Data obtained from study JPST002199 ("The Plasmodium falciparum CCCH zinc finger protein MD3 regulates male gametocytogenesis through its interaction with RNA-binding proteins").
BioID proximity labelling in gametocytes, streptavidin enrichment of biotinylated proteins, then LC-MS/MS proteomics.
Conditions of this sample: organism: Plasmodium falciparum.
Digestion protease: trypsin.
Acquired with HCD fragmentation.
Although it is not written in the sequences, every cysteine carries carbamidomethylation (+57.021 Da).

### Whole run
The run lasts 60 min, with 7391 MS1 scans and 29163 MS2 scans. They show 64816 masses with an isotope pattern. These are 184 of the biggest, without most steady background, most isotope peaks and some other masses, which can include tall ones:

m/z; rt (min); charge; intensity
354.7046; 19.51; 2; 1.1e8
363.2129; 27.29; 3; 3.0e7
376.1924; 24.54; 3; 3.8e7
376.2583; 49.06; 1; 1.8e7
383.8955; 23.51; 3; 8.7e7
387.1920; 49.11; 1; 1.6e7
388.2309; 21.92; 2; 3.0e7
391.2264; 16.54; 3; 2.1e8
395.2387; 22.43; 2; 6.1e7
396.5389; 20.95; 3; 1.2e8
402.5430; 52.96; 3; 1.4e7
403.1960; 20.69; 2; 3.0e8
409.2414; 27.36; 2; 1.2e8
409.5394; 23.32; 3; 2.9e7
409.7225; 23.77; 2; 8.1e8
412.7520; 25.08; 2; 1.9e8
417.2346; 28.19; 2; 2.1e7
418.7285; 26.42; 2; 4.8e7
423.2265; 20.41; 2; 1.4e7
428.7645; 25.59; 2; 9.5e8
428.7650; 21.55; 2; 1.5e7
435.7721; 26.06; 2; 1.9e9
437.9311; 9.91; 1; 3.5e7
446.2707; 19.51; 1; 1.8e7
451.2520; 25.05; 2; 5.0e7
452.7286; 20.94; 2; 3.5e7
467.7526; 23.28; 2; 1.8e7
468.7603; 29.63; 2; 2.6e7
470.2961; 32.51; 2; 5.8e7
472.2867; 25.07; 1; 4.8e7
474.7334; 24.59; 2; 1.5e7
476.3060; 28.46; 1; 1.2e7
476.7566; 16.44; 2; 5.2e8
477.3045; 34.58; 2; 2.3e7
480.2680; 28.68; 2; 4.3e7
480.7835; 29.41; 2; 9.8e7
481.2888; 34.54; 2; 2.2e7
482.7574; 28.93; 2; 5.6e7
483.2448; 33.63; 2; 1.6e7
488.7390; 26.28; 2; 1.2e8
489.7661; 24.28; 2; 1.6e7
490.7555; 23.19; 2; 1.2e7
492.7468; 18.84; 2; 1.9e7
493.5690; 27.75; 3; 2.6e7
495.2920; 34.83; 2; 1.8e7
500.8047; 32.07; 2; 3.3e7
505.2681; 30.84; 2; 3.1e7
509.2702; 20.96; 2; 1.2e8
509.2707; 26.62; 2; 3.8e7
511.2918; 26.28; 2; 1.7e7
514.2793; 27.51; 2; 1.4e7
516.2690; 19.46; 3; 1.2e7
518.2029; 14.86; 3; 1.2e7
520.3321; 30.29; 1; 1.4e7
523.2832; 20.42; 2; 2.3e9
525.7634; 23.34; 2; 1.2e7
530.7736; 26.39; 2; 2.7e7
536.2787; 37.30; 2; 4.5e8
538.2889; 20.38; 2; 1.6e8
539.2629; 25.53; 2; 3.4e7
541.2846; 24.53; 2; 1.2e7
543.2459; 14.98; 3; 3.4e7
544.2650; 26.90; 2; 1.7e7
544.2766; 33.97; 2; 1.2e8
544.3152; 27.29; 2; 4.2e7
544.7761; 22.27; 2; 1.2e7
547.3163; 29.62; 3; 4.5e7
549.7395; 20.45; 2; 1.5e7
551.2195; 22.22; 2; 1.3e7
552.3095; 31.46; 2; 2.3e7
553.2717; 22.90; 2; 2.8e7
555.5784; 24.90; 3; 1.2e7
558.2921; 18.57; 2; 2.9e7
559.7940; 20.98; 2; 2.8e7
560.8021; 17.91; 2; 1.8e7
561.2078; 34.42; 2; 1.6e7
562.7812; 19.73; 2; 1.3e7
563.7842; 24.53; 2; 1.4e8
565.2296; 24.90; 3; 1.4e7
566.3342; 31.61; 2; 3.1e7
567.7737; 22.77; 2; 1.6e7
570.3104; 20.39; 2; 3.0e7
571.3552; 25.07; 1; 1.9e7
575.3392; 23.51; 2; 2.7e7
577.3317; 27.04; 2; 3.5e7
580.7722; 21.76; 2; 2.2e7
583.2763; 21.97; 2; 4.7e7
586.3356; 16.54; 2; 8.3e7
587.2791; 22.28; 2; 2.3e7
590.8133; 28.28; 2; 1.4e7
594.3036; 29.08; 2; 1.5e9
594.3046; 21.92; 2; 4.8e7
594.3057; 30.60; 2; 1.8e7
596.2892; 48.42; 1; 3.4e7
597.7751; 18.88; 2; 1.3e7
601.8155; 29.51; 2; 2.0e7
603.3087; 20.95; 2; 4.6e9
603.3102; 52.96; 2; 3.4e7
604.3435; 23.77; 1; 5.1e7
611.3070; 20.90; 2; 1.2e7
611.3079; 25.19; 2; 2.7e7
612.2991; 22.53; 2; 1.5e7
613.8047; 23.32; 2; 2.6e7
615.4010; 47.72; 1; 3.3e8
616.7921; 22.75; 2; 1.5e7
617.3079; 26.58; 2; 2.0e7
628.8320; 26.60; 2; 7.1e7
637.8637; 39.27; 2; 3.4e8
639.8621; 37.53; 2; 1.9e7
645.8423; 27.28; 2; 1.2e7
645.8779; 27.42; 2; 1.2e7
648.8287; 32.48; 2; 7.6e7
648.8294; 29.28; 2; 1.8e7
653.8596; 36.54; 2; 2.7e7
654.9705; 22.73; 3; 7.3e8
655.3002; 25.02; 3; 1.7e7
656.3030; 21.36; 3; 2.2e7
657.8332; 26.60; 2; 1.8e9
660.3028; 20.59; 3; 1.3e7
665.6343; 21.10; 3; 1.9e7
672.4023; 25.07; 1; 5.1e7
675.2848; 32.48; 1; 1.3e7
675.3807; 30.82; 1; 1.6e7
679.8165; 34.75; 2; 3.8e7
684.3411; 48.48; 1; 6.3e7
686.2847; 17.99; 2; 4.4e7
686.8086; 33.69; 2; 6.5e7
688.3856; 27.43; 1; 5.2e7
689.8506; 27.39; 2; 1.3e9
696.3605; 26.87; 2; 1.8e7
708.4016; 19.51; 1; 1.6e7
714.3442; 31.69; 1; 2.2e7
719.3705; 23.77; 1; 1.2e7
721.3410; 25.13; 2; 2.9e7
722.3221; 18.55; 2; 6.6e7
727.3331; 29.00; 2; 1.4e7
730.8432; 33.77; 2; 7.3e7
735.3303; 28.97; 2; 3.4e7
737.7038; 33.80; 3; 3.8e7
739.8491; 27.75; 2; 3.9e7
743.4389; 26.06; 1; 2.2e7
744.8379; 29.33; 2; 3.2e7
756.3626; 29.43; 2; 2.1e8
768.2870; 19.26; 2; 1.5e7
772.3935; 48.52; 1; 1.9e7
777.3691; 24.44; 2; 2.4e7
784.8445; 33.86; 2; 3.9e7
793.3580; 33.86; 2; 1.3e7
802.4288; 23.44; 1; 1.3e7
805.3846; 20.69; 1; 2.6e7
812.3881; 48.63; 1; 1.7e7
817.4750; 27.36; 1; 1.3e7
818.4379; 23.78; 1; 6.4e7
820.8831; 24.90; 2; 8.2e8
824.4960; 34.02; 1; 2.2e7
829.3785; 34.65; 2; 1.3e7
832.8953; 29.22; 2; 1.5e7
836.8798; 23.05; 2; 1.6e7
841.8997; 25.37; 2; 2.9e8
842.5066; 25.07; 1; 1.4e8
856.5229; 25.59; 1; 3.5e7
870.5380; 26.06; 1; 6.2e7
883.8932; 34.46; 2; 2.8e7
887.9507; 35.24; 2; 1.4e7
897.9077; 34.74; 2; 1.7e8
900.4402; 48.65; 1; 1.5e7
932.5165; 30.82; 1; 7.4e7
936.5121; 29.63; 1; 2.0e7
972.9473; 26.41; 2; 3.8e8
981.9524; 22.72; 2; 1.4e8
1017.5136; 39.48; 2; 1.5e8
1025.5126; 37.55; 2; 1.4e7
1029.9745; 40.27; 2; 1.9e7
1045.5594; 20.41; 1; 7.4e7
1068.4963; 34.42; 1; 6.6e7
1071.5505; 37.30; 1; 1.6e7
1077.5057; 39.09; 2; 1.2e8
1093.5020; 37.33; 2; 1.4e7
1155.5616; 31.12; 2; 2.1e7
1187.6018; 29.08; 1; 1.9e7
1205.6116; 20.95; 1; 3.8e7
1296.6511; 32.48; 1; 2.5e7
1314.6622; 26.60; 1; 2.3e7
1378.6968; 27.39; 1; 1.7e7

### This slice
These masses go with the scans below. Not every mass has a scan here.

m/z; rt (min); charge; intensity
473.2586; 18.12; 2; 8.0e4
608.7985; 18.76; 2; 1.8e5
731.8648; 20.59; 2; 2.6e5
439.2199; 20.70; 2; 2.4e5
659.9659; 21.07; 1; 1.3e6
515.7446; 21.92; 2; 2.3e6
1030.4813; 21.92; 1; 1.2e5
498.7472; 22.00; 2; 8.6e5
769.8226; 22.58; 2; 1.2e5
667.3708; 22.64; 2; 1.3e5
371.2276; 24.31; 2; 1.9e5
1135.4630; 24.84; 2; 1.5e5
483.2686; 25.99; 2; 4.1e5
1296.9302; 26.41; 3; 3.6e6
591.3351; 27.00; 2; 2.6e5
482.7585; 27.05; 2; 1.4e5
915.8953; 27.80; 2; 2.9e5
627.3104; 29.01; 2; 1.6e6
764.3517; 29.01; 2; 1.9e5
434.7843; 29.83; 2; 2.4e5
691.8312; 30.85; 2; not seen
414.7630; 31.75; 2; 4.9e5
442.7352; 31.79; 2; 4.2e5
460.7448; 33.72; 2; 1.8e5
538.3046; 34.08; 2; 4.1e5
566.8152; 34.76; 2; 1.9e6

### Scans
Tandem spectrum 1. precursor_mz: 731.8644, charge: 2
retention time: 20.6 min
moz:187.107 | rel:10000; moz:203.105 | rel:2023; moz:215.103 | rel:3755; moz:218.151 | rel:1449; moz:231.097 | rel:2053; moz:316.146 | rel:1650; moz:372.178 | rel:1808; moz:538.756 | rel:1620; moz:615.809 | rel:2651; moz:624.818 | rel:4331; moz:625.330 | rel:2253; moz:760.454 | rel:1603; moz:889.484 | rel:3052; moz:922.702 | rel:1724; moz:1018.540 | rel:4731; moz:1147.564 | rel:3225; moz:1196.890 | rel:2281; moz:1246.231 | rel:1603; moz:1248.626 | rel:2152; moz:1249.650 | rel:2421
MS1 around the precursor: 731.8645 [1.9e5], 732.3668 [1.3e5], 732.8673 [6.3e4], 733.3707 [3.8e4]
Peak labels: 218.15 = y2, 760.45 = y7, 889.48 = y8, 1018.54 = y9, 1147.56 = y10, 1248.63 = y11, 624.82 = y11++, 215.10 = b2, 316.15 = b3, 615.81 = y11-H2O++, 187.11 = a2, 231.10 = int TE, 372.18 = int EEL
Plausible peptides:
1. DVTEEELKTEAAK - 99%

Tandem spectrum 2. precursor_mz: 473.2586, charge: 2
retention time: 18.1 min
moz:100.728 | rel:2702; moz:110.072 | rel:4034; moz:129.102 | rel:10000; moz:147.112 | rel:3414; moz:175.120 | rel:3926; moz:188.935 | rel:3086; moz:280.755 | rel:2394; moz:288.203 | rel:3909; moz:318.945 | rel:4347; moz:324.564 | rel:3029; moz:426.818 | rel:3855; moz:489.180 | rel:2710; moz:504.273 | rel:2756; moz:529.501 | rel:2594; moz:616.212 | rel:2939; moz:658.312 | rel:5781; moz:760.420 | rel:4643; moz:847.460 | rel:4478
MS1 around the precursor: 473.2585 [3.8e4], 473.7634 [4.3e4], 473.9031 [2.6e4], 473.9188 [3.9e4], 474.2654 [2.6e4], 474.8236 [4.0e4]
Peak labels: no assignments
Plausible peptides: no reliable match

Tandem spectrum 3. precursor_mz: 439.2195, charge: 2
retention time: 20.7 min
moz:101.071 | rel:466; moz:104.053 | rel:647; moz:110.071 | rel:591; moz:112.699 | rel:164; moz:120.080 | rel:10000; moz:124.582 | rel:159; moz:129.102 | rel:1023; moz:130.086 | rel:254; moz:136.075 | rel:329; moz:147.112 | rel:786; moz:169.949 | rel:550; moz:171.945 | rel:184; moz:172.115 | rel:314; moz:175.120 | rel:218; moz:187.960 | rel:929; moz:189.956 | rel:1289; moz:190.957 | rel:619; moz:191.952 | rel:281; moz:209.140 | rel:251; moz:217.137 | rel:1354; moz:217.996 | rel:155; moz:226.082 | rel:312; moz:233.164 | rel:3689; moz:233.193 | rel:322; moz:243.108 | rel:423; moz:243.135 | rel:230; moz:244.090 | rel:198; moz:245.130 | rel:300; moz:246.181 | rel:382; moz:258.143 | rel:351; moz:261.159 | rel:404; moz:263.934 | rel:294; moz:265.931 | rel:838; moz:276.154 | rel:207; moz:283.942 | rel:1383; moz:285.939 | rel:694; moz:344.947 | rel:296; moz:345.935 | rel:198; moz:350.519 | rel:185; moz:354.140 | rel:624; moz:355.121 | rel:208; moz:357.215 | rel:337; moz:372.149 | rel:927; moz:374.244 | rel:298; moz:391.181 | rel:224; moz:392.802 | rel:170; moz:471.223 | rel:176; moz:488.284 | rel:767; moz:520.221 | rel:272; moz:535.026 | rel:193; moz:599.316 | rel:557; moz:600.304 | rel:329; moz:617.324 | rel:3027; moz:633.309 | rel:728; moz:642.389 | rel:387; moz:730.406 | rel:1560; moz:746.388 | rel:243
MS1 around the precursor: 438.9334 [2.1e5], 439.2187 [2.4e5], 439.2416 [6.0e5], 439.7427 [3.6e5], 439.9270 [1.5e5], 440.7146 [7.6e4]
Peak labels: 147.11 = y1, 276.15 = y2, 391.18 = y3, 520.22 = y4, 633.31 = y5, 746.39 = y6, 245.13 = b2, 129.10 = y1-H2O, 130.09 = y1-NH3, 258.14 = y2-H2O, 217.14 = a2, 104.05 = M immonium
Plausible peptides:
1. MIIEDEK - 90%

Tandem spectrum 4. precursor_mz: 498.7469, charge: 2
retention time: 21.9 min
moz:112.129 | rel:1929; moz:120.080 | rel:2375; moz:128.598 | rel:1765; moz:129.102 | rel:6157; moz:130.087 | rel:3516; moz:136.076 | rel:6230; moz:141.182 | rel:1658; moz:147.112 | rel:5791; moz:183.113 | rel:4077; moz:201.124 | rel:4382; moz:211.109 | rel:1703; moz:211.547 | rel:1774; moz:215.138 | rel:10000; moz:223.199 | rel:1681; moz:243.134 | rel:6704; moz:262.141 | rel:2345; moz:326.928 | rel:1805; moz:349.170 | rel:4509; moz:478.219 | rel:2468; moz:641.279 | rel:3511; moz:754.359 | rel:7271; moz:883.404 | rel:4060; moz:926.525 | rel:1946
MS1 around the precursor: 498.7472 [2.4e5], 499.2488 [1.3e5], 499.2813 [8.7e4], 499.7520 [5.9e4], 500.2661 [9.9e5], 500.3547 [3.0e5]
Peak labels: 147.11 = y1, 262.14 = y2, 349.17 = y3, 478.22 = y4, 641.28 = y5, 754.36 = y6, 883.40 = y7, 243.13 = b2, 129.10 = y1-H2O, 130.09 = y1-NH3, 215.14 = a2, 136.08 = Y immonium
Plausible peptides:
1. IEIYESDK - 99%

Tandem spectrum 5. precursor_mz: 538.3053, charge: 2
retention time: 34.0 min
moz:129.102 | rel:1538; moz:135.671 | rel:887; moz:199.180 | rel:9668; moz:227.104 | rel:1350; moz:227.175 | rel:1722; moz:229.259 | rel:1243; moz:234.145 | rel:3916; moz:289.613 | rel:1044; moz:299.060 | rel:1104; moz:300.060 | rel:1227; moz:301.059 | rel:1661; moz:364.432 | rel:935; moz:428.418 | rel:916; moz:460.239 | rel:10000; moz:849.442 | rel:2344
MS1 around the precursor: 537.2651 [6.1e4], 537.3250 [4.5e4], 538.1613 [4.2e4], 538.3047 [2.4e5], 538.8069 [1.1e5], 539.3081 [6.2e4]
Peak labels: 234.15 = y2, 460.24 = y4, 849.44 = y7, 227.18 = b2, 129.10 = y1-H2O, 199.18 = a2, 227.10 = int PE
Plausible peptides:
1. LIEFIPESK - 90%

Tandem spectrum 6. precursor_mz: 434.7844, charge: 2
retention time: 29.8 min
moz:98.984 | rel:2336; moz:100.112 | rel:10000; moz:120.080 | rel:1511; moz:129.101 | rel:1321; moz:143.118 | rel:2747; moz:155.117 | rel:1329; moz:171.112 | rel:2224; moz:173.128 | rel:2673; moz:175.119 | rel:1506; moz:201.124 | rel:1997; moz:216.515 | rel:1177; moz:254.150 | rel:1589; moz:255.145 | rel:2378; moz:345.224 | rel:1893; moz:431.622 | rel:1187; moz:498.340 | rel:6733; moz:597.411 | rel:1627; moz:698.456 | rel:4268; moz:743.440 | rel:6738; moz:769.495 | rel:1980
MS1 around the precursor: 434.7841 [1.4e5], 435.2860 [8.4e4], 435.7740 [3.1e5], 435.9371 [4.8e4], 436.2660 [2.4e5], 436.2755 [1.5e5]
Peak labels: no assignments
Plausible peptides: unassigned

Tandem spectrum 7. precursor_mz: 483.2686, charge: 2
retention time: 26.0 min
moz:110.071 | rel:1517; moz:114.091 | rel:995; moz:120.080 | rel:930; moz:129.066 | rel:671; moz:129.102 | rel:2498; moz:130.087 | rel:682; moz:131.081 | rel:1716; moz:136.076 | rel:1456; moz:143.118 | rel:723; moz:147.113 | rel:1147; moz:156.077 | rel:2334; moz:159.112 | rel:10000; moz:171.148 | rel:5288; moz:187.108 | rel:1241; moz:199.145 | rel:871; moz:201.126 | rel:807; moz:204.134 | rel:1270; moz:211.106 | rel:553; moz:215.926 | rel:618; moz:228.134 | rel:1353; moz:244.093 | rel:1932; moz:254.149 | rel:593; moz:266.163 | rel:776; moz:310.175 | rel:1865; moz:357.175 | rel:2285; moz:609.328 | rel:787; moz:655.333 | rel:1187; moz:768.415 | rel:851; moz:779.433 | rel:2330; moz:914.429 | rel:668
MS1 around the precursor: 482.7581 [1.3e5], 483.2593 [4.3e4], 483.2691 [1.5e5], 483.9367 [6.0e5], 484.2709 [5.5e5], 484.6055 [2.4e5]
Peak labels: no assignments
Plausible peptides: no peptide assigned

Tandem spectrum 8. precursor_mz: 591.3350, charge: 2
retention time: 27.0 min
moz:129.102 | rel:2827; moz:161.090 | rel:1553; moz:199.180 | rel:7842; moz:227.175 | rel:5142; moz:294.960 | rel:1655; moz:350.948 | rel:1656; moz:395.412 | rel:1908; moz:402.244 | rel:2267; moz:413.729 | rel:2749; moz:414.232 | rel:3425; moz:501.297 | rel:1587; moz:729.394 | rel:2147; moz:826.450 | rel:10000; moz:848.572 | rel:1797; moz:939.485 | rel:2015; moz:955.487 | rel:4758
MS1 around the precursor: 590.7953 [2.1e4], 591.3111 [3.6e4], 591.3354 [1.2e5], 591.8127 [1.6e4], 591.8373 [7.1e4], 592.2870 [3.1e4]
Peak labels: 402.24 = y3, 729.39 = y6, 826.45 = y7, 413.73 = y7++, 955.49 = y8, 227.18 = b2, 199.18 = a2
Plausible peptides:
1. ILEPNNVNLR - 90%

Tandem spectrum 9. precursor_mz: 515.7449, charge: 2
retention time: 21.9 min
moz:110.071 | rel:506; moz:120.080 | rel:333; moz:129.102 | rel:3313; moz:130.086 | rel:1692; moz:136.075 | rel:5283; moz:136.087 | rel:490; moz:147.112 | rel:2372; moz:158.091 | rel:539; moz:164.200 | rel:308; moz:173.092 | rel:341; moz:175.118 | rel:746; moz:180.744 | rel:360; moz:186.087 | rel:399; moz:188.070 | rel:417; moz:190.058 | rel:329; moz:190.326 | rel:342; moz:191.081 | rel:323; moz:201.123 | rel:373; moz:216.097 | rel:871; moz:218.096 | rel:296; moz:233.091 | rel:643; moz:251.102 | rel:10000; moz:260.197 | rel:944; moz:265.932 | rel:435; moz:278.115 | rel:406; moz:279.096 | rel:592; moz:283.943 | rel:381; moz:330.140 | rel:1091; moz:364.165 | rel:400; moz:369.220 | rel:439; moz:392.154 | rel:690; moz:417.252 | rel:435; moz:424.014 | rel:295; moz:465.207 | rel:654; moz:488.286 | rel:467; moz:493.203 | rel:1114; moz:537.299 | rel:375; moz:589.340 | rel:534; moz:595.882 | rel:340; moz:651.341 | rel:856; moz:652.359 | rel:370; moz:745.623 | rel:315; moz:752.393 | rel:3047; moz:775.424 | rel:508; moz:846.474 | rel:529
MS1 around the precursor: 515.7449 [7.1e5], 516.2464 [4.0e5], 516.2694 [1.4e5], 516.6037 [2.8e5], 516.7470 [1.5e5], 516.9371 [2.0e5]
Peak labels: 147.11 = y1, 260.20 = y2, 537.30 = y4, 651.34 = y5, 752.39 = y6, 279.10 = b2, 129.10 = y1-H2O, 130.09 = y1-NH3, 251.10 = a2, 216.10 = int TN, 278.12 = int NY, 330.14 = int TNN, 392.15 = int NNY, 493.20 = int YTNN, 136.08 = Y immonium
Plausible peptides:
1. DYTNNYIK - 98%

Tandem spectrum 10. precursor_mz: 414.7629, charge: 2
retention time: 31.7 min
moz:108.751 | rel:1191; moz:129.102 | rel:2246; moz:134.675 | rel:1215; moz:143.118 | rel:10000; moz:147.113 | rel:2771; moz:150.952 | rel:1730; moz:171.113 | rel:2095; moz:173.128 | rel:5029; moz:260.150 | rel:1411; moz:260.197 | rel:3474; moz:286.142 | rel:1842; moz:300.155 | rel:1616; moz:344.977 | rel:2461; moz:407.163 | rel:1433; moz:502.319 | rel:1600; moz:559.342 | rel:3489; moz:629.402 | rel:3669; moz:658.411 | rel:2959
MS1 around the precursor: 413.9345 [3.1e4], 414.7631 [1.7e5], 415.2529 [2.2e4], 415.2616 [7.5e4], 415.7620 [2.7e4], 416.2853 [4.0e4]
Peak labels: 147.11 = y1, 260.20 = y2, 502.32 = y4, 559.34 = y5, 658.41 = y6, 171.11 = b2, 129.10 = y1-H2O, 143.12 = a2, 286.14 = int VGE, 300.16 = int GEI
Plausible peptides:
1. GLVGEIIK - 90%

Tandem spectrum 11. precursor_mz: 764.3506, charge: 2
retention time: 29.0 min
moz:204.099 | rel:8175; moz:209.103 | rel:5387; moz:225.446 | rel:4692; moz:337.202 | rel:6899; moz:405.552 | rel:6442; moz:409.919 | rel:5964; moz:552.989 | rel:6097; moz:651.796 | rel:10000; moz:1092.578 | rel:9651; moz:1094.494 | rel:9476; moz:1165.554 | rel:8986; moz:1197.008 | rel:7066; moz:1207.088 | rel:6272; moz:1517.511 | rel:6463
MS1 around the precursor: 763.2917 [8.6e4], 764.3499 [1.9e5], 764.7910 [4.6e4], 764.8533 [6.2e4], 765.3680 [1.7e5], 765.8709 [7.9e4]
Peak labels: 1094.49 = b13
Plausible peptides:
1. GGNFGGRGGYGGGGGGSR with an M+1 precursor - 40%

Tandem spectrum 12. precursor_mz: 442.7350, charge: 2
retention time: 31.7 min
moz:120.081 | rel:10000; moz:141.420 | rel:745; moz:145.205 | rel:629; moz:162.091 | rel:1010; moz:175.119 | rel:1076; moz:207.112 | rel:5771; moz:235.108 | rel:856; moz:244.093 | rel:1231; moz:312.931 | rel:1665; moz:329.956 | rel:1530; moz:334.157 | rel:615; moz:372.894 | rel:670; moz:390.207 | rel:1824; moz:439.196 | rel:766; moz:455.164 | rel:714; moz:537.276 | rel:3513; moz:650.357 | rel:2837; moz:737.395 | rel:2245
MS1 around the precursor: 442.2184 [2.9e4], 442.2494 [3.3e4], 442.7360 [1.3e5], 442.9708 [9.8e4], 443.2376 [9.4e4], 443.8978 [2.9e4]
Peak labels: 175.12 = y1, 390.21 = y3, 537.28 = y4, 650.36 = y5, 737.40 = y6, 235.11 = b2, 207.11 = a2, 120.08 = F immonium
Plausible peptides:
1. FSIFSQR - 99%

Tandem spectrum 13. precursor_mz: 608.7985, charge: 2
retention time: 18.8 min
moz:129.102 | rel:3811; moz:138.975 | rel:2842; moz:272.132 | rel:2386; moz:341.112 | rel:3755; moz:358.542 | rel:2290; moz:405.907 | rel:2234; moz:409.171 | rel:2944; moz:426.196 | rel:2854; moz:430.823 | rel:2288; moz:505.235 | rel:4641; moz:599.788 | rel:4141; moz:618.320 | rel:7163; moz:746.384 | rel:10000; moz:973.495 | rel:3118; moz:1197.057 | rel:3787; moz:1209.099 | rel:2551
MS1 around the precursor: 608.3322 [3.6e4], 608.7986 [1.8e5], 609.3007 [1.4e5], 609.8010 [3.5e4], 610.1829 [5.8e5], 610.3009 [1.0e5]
Peak labels: 505.24 = y4, 618.32 = y5, 746.38 = y6, 973.50 = y8, 341.11 = b3-NH3, 599.79 = p-H2O++
Plausible peptides:
1. QDNIQINSER - 90%

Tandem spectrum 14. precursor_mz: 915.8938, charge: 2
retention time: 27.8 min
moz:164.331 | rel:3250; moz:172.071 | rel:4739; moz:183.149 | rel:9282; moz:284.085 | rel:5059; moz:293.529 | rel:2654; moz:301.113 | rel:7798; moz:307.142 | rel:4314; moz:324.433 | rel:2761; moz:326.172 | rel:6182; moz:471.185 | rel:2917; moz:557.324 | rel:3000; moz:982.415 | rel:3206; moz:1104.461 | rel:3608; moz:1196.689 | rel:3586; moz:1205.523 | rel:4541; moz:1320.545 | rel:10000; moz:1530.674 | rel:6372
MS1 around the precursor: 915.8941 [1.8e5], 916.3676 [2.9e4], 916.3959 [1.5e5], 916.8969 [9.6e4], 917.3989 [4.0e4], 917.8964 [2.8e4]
Peak labels: 307.14 = y2, 1104.46 = y8, 1205.52 = y9, 1320.55 = y10, 1530.67 = y12, 172.07 = b2, 301.11 = b3, 284.09 = b3-NH3, 326.17 = int PID
Plausible peptides:
1. NGEPIDTYDNYEICK - 90%

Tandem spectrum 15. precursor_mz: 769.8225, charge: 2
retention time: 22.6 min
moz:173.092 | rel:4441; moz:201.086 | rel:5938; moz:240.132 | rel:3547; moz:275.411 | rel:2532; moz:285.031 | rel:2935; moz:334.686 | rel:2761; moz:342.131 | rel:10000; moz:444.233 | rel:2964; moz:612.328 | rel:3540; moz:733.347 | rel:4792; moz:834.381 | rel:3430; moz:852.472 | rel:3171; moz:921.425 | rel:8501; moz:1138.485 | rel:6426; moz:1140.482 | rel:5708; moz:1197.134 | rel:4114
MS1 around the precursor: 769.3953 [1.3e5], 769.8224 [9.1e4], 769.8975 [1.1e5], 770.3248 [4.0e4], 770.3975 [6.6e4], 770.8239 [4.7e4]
Peak labels: 733.35 = y6, 921.43 = y8, 1138.49 = y10, 201.09 = b2, 173.09 = a2
Plausible peptides:
1. EAAEGCSTGMCPLR - 90%

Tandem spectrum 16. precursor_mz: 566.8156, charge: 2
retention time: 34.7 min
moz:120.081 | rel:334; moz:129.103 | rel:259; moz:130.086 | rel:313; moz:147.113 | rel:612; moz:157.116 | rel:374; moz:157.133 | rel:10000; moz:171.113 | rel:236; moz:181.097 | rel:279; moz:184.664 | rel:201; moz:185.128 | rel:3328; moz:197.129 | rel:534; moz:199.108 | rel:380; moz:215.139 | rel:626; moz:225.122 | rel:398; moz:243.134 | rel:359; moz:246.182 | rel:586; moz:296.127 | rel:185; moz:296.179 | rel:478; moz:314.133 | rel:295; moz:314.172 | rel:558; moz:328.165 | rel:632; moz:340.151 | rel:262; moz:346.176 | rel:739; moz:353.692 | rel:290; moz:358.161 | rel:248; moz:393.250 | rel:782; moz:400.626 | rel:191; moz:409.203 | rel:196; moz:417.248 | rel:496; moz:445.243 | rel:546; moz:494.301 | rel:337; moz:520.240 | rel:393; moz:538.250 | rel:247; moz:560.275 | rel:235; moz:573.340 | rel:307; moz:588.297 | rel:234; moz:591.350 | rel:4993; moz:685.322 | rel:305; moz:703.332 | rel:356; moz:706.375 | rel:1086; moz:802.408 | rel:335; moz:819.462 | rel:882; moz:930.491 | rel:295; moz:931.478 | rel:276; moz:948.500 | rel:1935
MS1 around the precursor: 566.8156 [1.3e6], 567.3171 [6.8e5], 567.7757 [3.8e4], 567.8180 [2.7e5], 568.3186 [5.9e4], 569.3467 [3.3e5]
Peak labels: 147.11 = y1, 246.18 = y2, 393.25 = y3, 494.30 = y4, 591.35 = y5, 296.18 = y5++, 706.38 = y6, 353.69 = y6++, 819.46 = y7, 948.50 = y8, 185.13 = b2, 314.17 = b3, 129.10 = y1-H2O, 130.09 = y1-NH3, 573.34 = y5-H2O, 930.49 = y8-H2O, 931.48 = y8-NH3, 157.13 = a2, 171.11 = int PT-CO, 181.10 = int PT-H2O, 199.11 = int PT, 215.14 = int IE-CO, 225.12 = int IE-H2O, 243.13 = int IE, 314.13 = int DPT, 328.17 = int PTF-H2O, 340.15 = int ELD-H2O, 346.18 = int PTF, 358.16 = int ELD, 445.24 = int PTFV, 120.08 = F immonium
Plausible peptides:
1. AIELDPTFVK - 99%

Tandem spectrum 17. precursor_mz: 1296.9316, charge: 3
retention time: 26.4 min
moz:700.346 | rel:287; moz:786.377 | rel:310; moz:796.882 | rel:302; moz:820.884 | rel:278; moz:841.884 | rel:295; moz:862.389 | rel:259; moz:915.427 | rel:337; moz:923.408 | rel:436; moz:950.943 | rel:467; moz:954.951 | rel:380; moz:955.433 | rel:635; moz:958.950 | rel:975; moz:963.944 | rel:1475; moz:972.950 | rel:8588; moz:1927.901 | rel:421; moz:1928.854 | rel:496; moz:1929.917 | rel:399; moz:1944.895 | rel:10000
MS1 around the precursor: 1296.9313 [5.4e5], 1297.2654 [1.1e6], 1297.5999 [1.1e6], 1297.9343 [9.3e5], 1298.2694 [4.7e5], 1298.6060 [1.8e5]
Peak labels: 915.43 = b16++, 1944.90 = b17, 972.95 = b17++, 841.88 = y14-H2O++, 1927.90 = b17-NH3, 963.94 = b17-H2O++
Plausible peptides:
1. SLSACNKRVGM[Oxidation]YLEGFDPFNQSTFNNVMEQNFK - 60%

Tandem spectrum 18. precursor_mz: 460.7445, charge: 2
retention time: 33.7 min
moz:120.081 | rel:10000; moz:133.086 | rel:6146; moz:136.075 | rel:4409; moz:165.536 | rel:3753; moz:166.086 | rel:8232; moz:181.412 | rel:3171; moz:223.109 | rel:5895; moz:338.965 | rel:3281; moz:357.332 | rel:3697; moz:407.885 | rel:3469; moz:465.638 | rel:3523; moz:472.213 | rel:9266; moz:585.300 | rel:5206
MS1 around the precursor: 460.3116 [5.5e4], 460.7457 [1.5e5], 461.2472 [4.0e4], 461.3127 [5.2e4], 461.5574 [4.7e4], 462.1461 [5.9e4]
Peak labels: 166.09 = y1, 223.11 = y2, 472.21 = b4, 585.30 = b5, 120.08 = F immonium
Plausible peptides:
1. ERADIIGF - 99%

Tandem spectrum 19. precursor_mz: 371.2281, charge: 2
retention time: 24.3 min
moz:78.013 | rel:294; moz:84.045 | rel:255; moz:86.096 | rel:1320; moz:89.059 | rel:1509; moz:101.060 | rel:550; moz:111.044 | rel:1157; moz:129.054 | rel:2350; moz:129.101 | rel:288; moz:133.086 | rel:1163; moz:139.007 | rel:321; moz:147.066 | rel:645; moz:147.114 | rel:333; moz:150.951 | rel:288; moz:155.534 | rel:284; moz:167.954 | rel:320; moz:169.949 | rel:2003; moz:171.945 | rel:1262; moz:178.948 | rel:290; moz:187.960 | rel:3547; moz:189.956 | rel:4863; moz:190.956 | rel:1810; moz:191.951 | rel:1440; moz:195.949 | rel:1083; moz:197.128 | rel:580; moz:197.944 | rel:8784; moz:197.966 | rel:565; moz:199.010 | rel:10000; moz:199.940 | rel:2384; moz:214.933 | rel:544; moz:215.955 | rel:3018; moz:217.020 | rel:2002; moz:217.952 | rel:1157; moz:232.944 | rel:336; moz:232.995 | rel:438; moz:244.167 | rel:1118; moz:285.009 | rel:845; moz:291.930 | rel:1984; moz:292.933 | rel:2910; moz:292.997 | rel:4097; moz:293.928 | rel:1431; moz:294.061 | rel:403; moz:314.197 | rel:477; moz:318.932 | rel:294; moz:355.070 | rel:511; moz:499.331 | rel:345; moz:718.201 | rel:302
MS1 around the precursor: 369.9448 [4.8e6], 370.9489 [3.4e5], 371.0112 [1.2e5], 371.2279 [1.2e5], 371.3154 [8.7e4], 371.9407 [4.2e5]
Peak labels: no assignments
Plausible peptides: none found

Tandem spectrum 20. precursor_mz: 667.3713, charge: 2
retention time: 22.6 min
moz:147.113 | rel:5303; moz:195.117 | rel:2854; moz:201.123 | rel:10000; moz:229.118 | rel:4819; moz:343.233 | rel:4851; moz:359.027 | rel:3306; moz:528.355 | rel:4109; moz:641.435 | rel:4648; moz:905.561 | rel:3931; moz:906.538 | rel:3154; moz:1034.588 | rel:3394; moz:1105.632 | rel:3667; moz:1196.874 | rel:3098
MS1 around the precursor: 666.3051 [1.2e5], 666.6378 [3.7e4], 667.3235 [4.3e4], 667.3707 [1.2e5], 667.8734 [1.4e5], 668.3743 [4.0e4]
Peak labels: 147.11 = y1, 343.23 = y3, 528.36 = y5, 641.44 = y6, 1034.59 = y9, 1105.63 = y10, 229.12 = b2, 201.12 = a2
Plausible peptides:
1. EVAETYLGKPVK - 99%

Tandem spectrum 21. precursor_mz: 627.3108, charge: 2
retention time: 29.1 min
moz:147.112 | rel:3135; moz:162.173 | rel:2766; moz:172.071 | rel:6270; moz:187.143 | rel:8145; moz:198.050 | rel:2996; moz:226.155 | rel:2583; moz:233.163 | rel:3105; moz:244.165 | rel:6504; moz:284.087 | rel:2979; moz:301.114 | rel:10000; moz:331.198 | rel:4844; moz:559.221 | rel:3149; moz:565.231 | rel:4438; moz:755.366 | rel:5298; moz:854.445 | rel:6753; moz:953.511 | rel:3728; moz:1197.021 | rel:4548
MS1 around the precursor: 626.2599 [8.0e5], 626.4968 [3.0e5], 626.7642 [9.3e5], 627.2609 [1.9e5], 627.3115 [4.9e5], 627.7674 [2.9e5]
Peak labels: 147.11 = y1, 244.17 = y2, 331.20 = y3, 755.37 = y6, 854.45 = y7, 953.51 = y8, 172.07 = b2, 301.11 = b3, 226.16 = y2-H2O, 284.09 = b3-NH3
Plausible peptides:
1. NGEVVNYFSPK - 99%

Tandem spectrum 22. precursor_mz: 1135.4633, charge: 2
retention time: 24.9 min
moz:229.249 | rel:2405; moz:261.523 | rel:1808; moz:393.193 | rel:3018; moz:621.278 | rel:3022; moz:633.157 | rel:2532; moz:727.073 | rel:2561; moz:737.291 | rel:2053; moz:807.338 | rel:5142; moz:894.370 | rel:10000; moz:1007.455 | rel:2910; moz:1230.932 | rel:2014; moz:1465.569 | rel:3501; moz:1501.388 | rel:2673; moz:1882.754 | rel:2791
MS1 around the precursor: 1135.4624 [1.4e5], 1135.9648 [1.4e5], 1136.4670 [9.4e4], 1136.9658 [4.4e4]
Peak labels: 393.19 = y3, 621.28 = y5, 807.34 = y7, 894.37 = y8, 1007.46 = y9, 1465.57 = y13
Plausible peptides:
1. MSGIGNNMDDNNISGENNMSR - 90%

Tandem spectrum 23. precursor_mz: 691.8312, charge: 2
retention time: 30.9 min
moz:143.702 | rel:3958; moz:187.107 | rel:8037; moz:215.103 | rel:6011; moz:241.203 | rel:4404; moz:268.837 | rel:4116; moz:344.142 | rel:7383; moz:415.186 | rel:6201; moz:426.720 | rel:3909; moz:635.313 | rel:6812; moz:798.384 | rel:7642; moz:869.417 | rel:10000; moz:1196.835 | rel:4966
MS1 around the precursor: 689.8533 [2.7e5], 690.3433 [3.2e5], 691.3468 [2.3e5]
Peak labels: 635.31 = y5, 798.38 = y6, 869.42 = y7, 215.10 = b2, 344.14 = b3, 415.19 = b4, 187.11 = a2
Plausible peptides:
1. DVEAVAYPSFER - 99%

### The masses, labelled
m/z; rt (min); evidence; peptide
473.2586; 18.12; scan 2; unknown
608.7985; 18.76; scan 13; QDNIQINSER
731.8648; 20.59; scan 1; DVTEEELKTEAAK
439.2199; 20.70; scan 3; MIIEDEK
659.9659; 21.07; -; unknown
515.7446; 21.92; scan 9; DYTNNYIK
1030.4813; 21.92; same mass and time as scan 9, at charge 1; DYTNNYIK
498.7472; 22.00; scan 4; IEIYESDK
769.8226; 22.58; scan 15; EAAEGCSTGMCPLR
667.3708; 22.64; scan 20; EVAETYLGKPVK
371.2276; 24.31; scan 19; unknown
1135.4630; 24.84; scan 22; MSGIGNNMDDNNISGENNMSR
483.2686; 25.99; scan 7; unknown
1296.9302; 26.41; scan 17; SLSACNKRVGM[Oxidation]YLEGFDPFNQSTFNNVMEQNFK (uncertain)
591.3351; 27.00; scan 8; ILEPNNVNLR
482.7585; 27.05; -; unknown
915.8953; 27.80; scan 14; NGEPIDTYDNYEICK
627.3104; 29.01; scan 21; NGEVVNYFSPK
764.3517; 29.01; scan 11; GGNFGGRGGYGGGGGGSR with an M+1 precursor (only a guess)
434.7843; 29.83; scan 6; unknown
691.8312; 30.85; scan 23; DVEAVAYPSFER
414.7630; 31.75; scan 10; GLVGEIIK
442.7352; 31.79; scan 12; FSIFSQR
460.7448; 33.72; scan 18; ERADIIGF
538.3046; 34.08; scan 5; LIEFIPESK
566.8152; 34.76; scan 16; AIELDPTFVK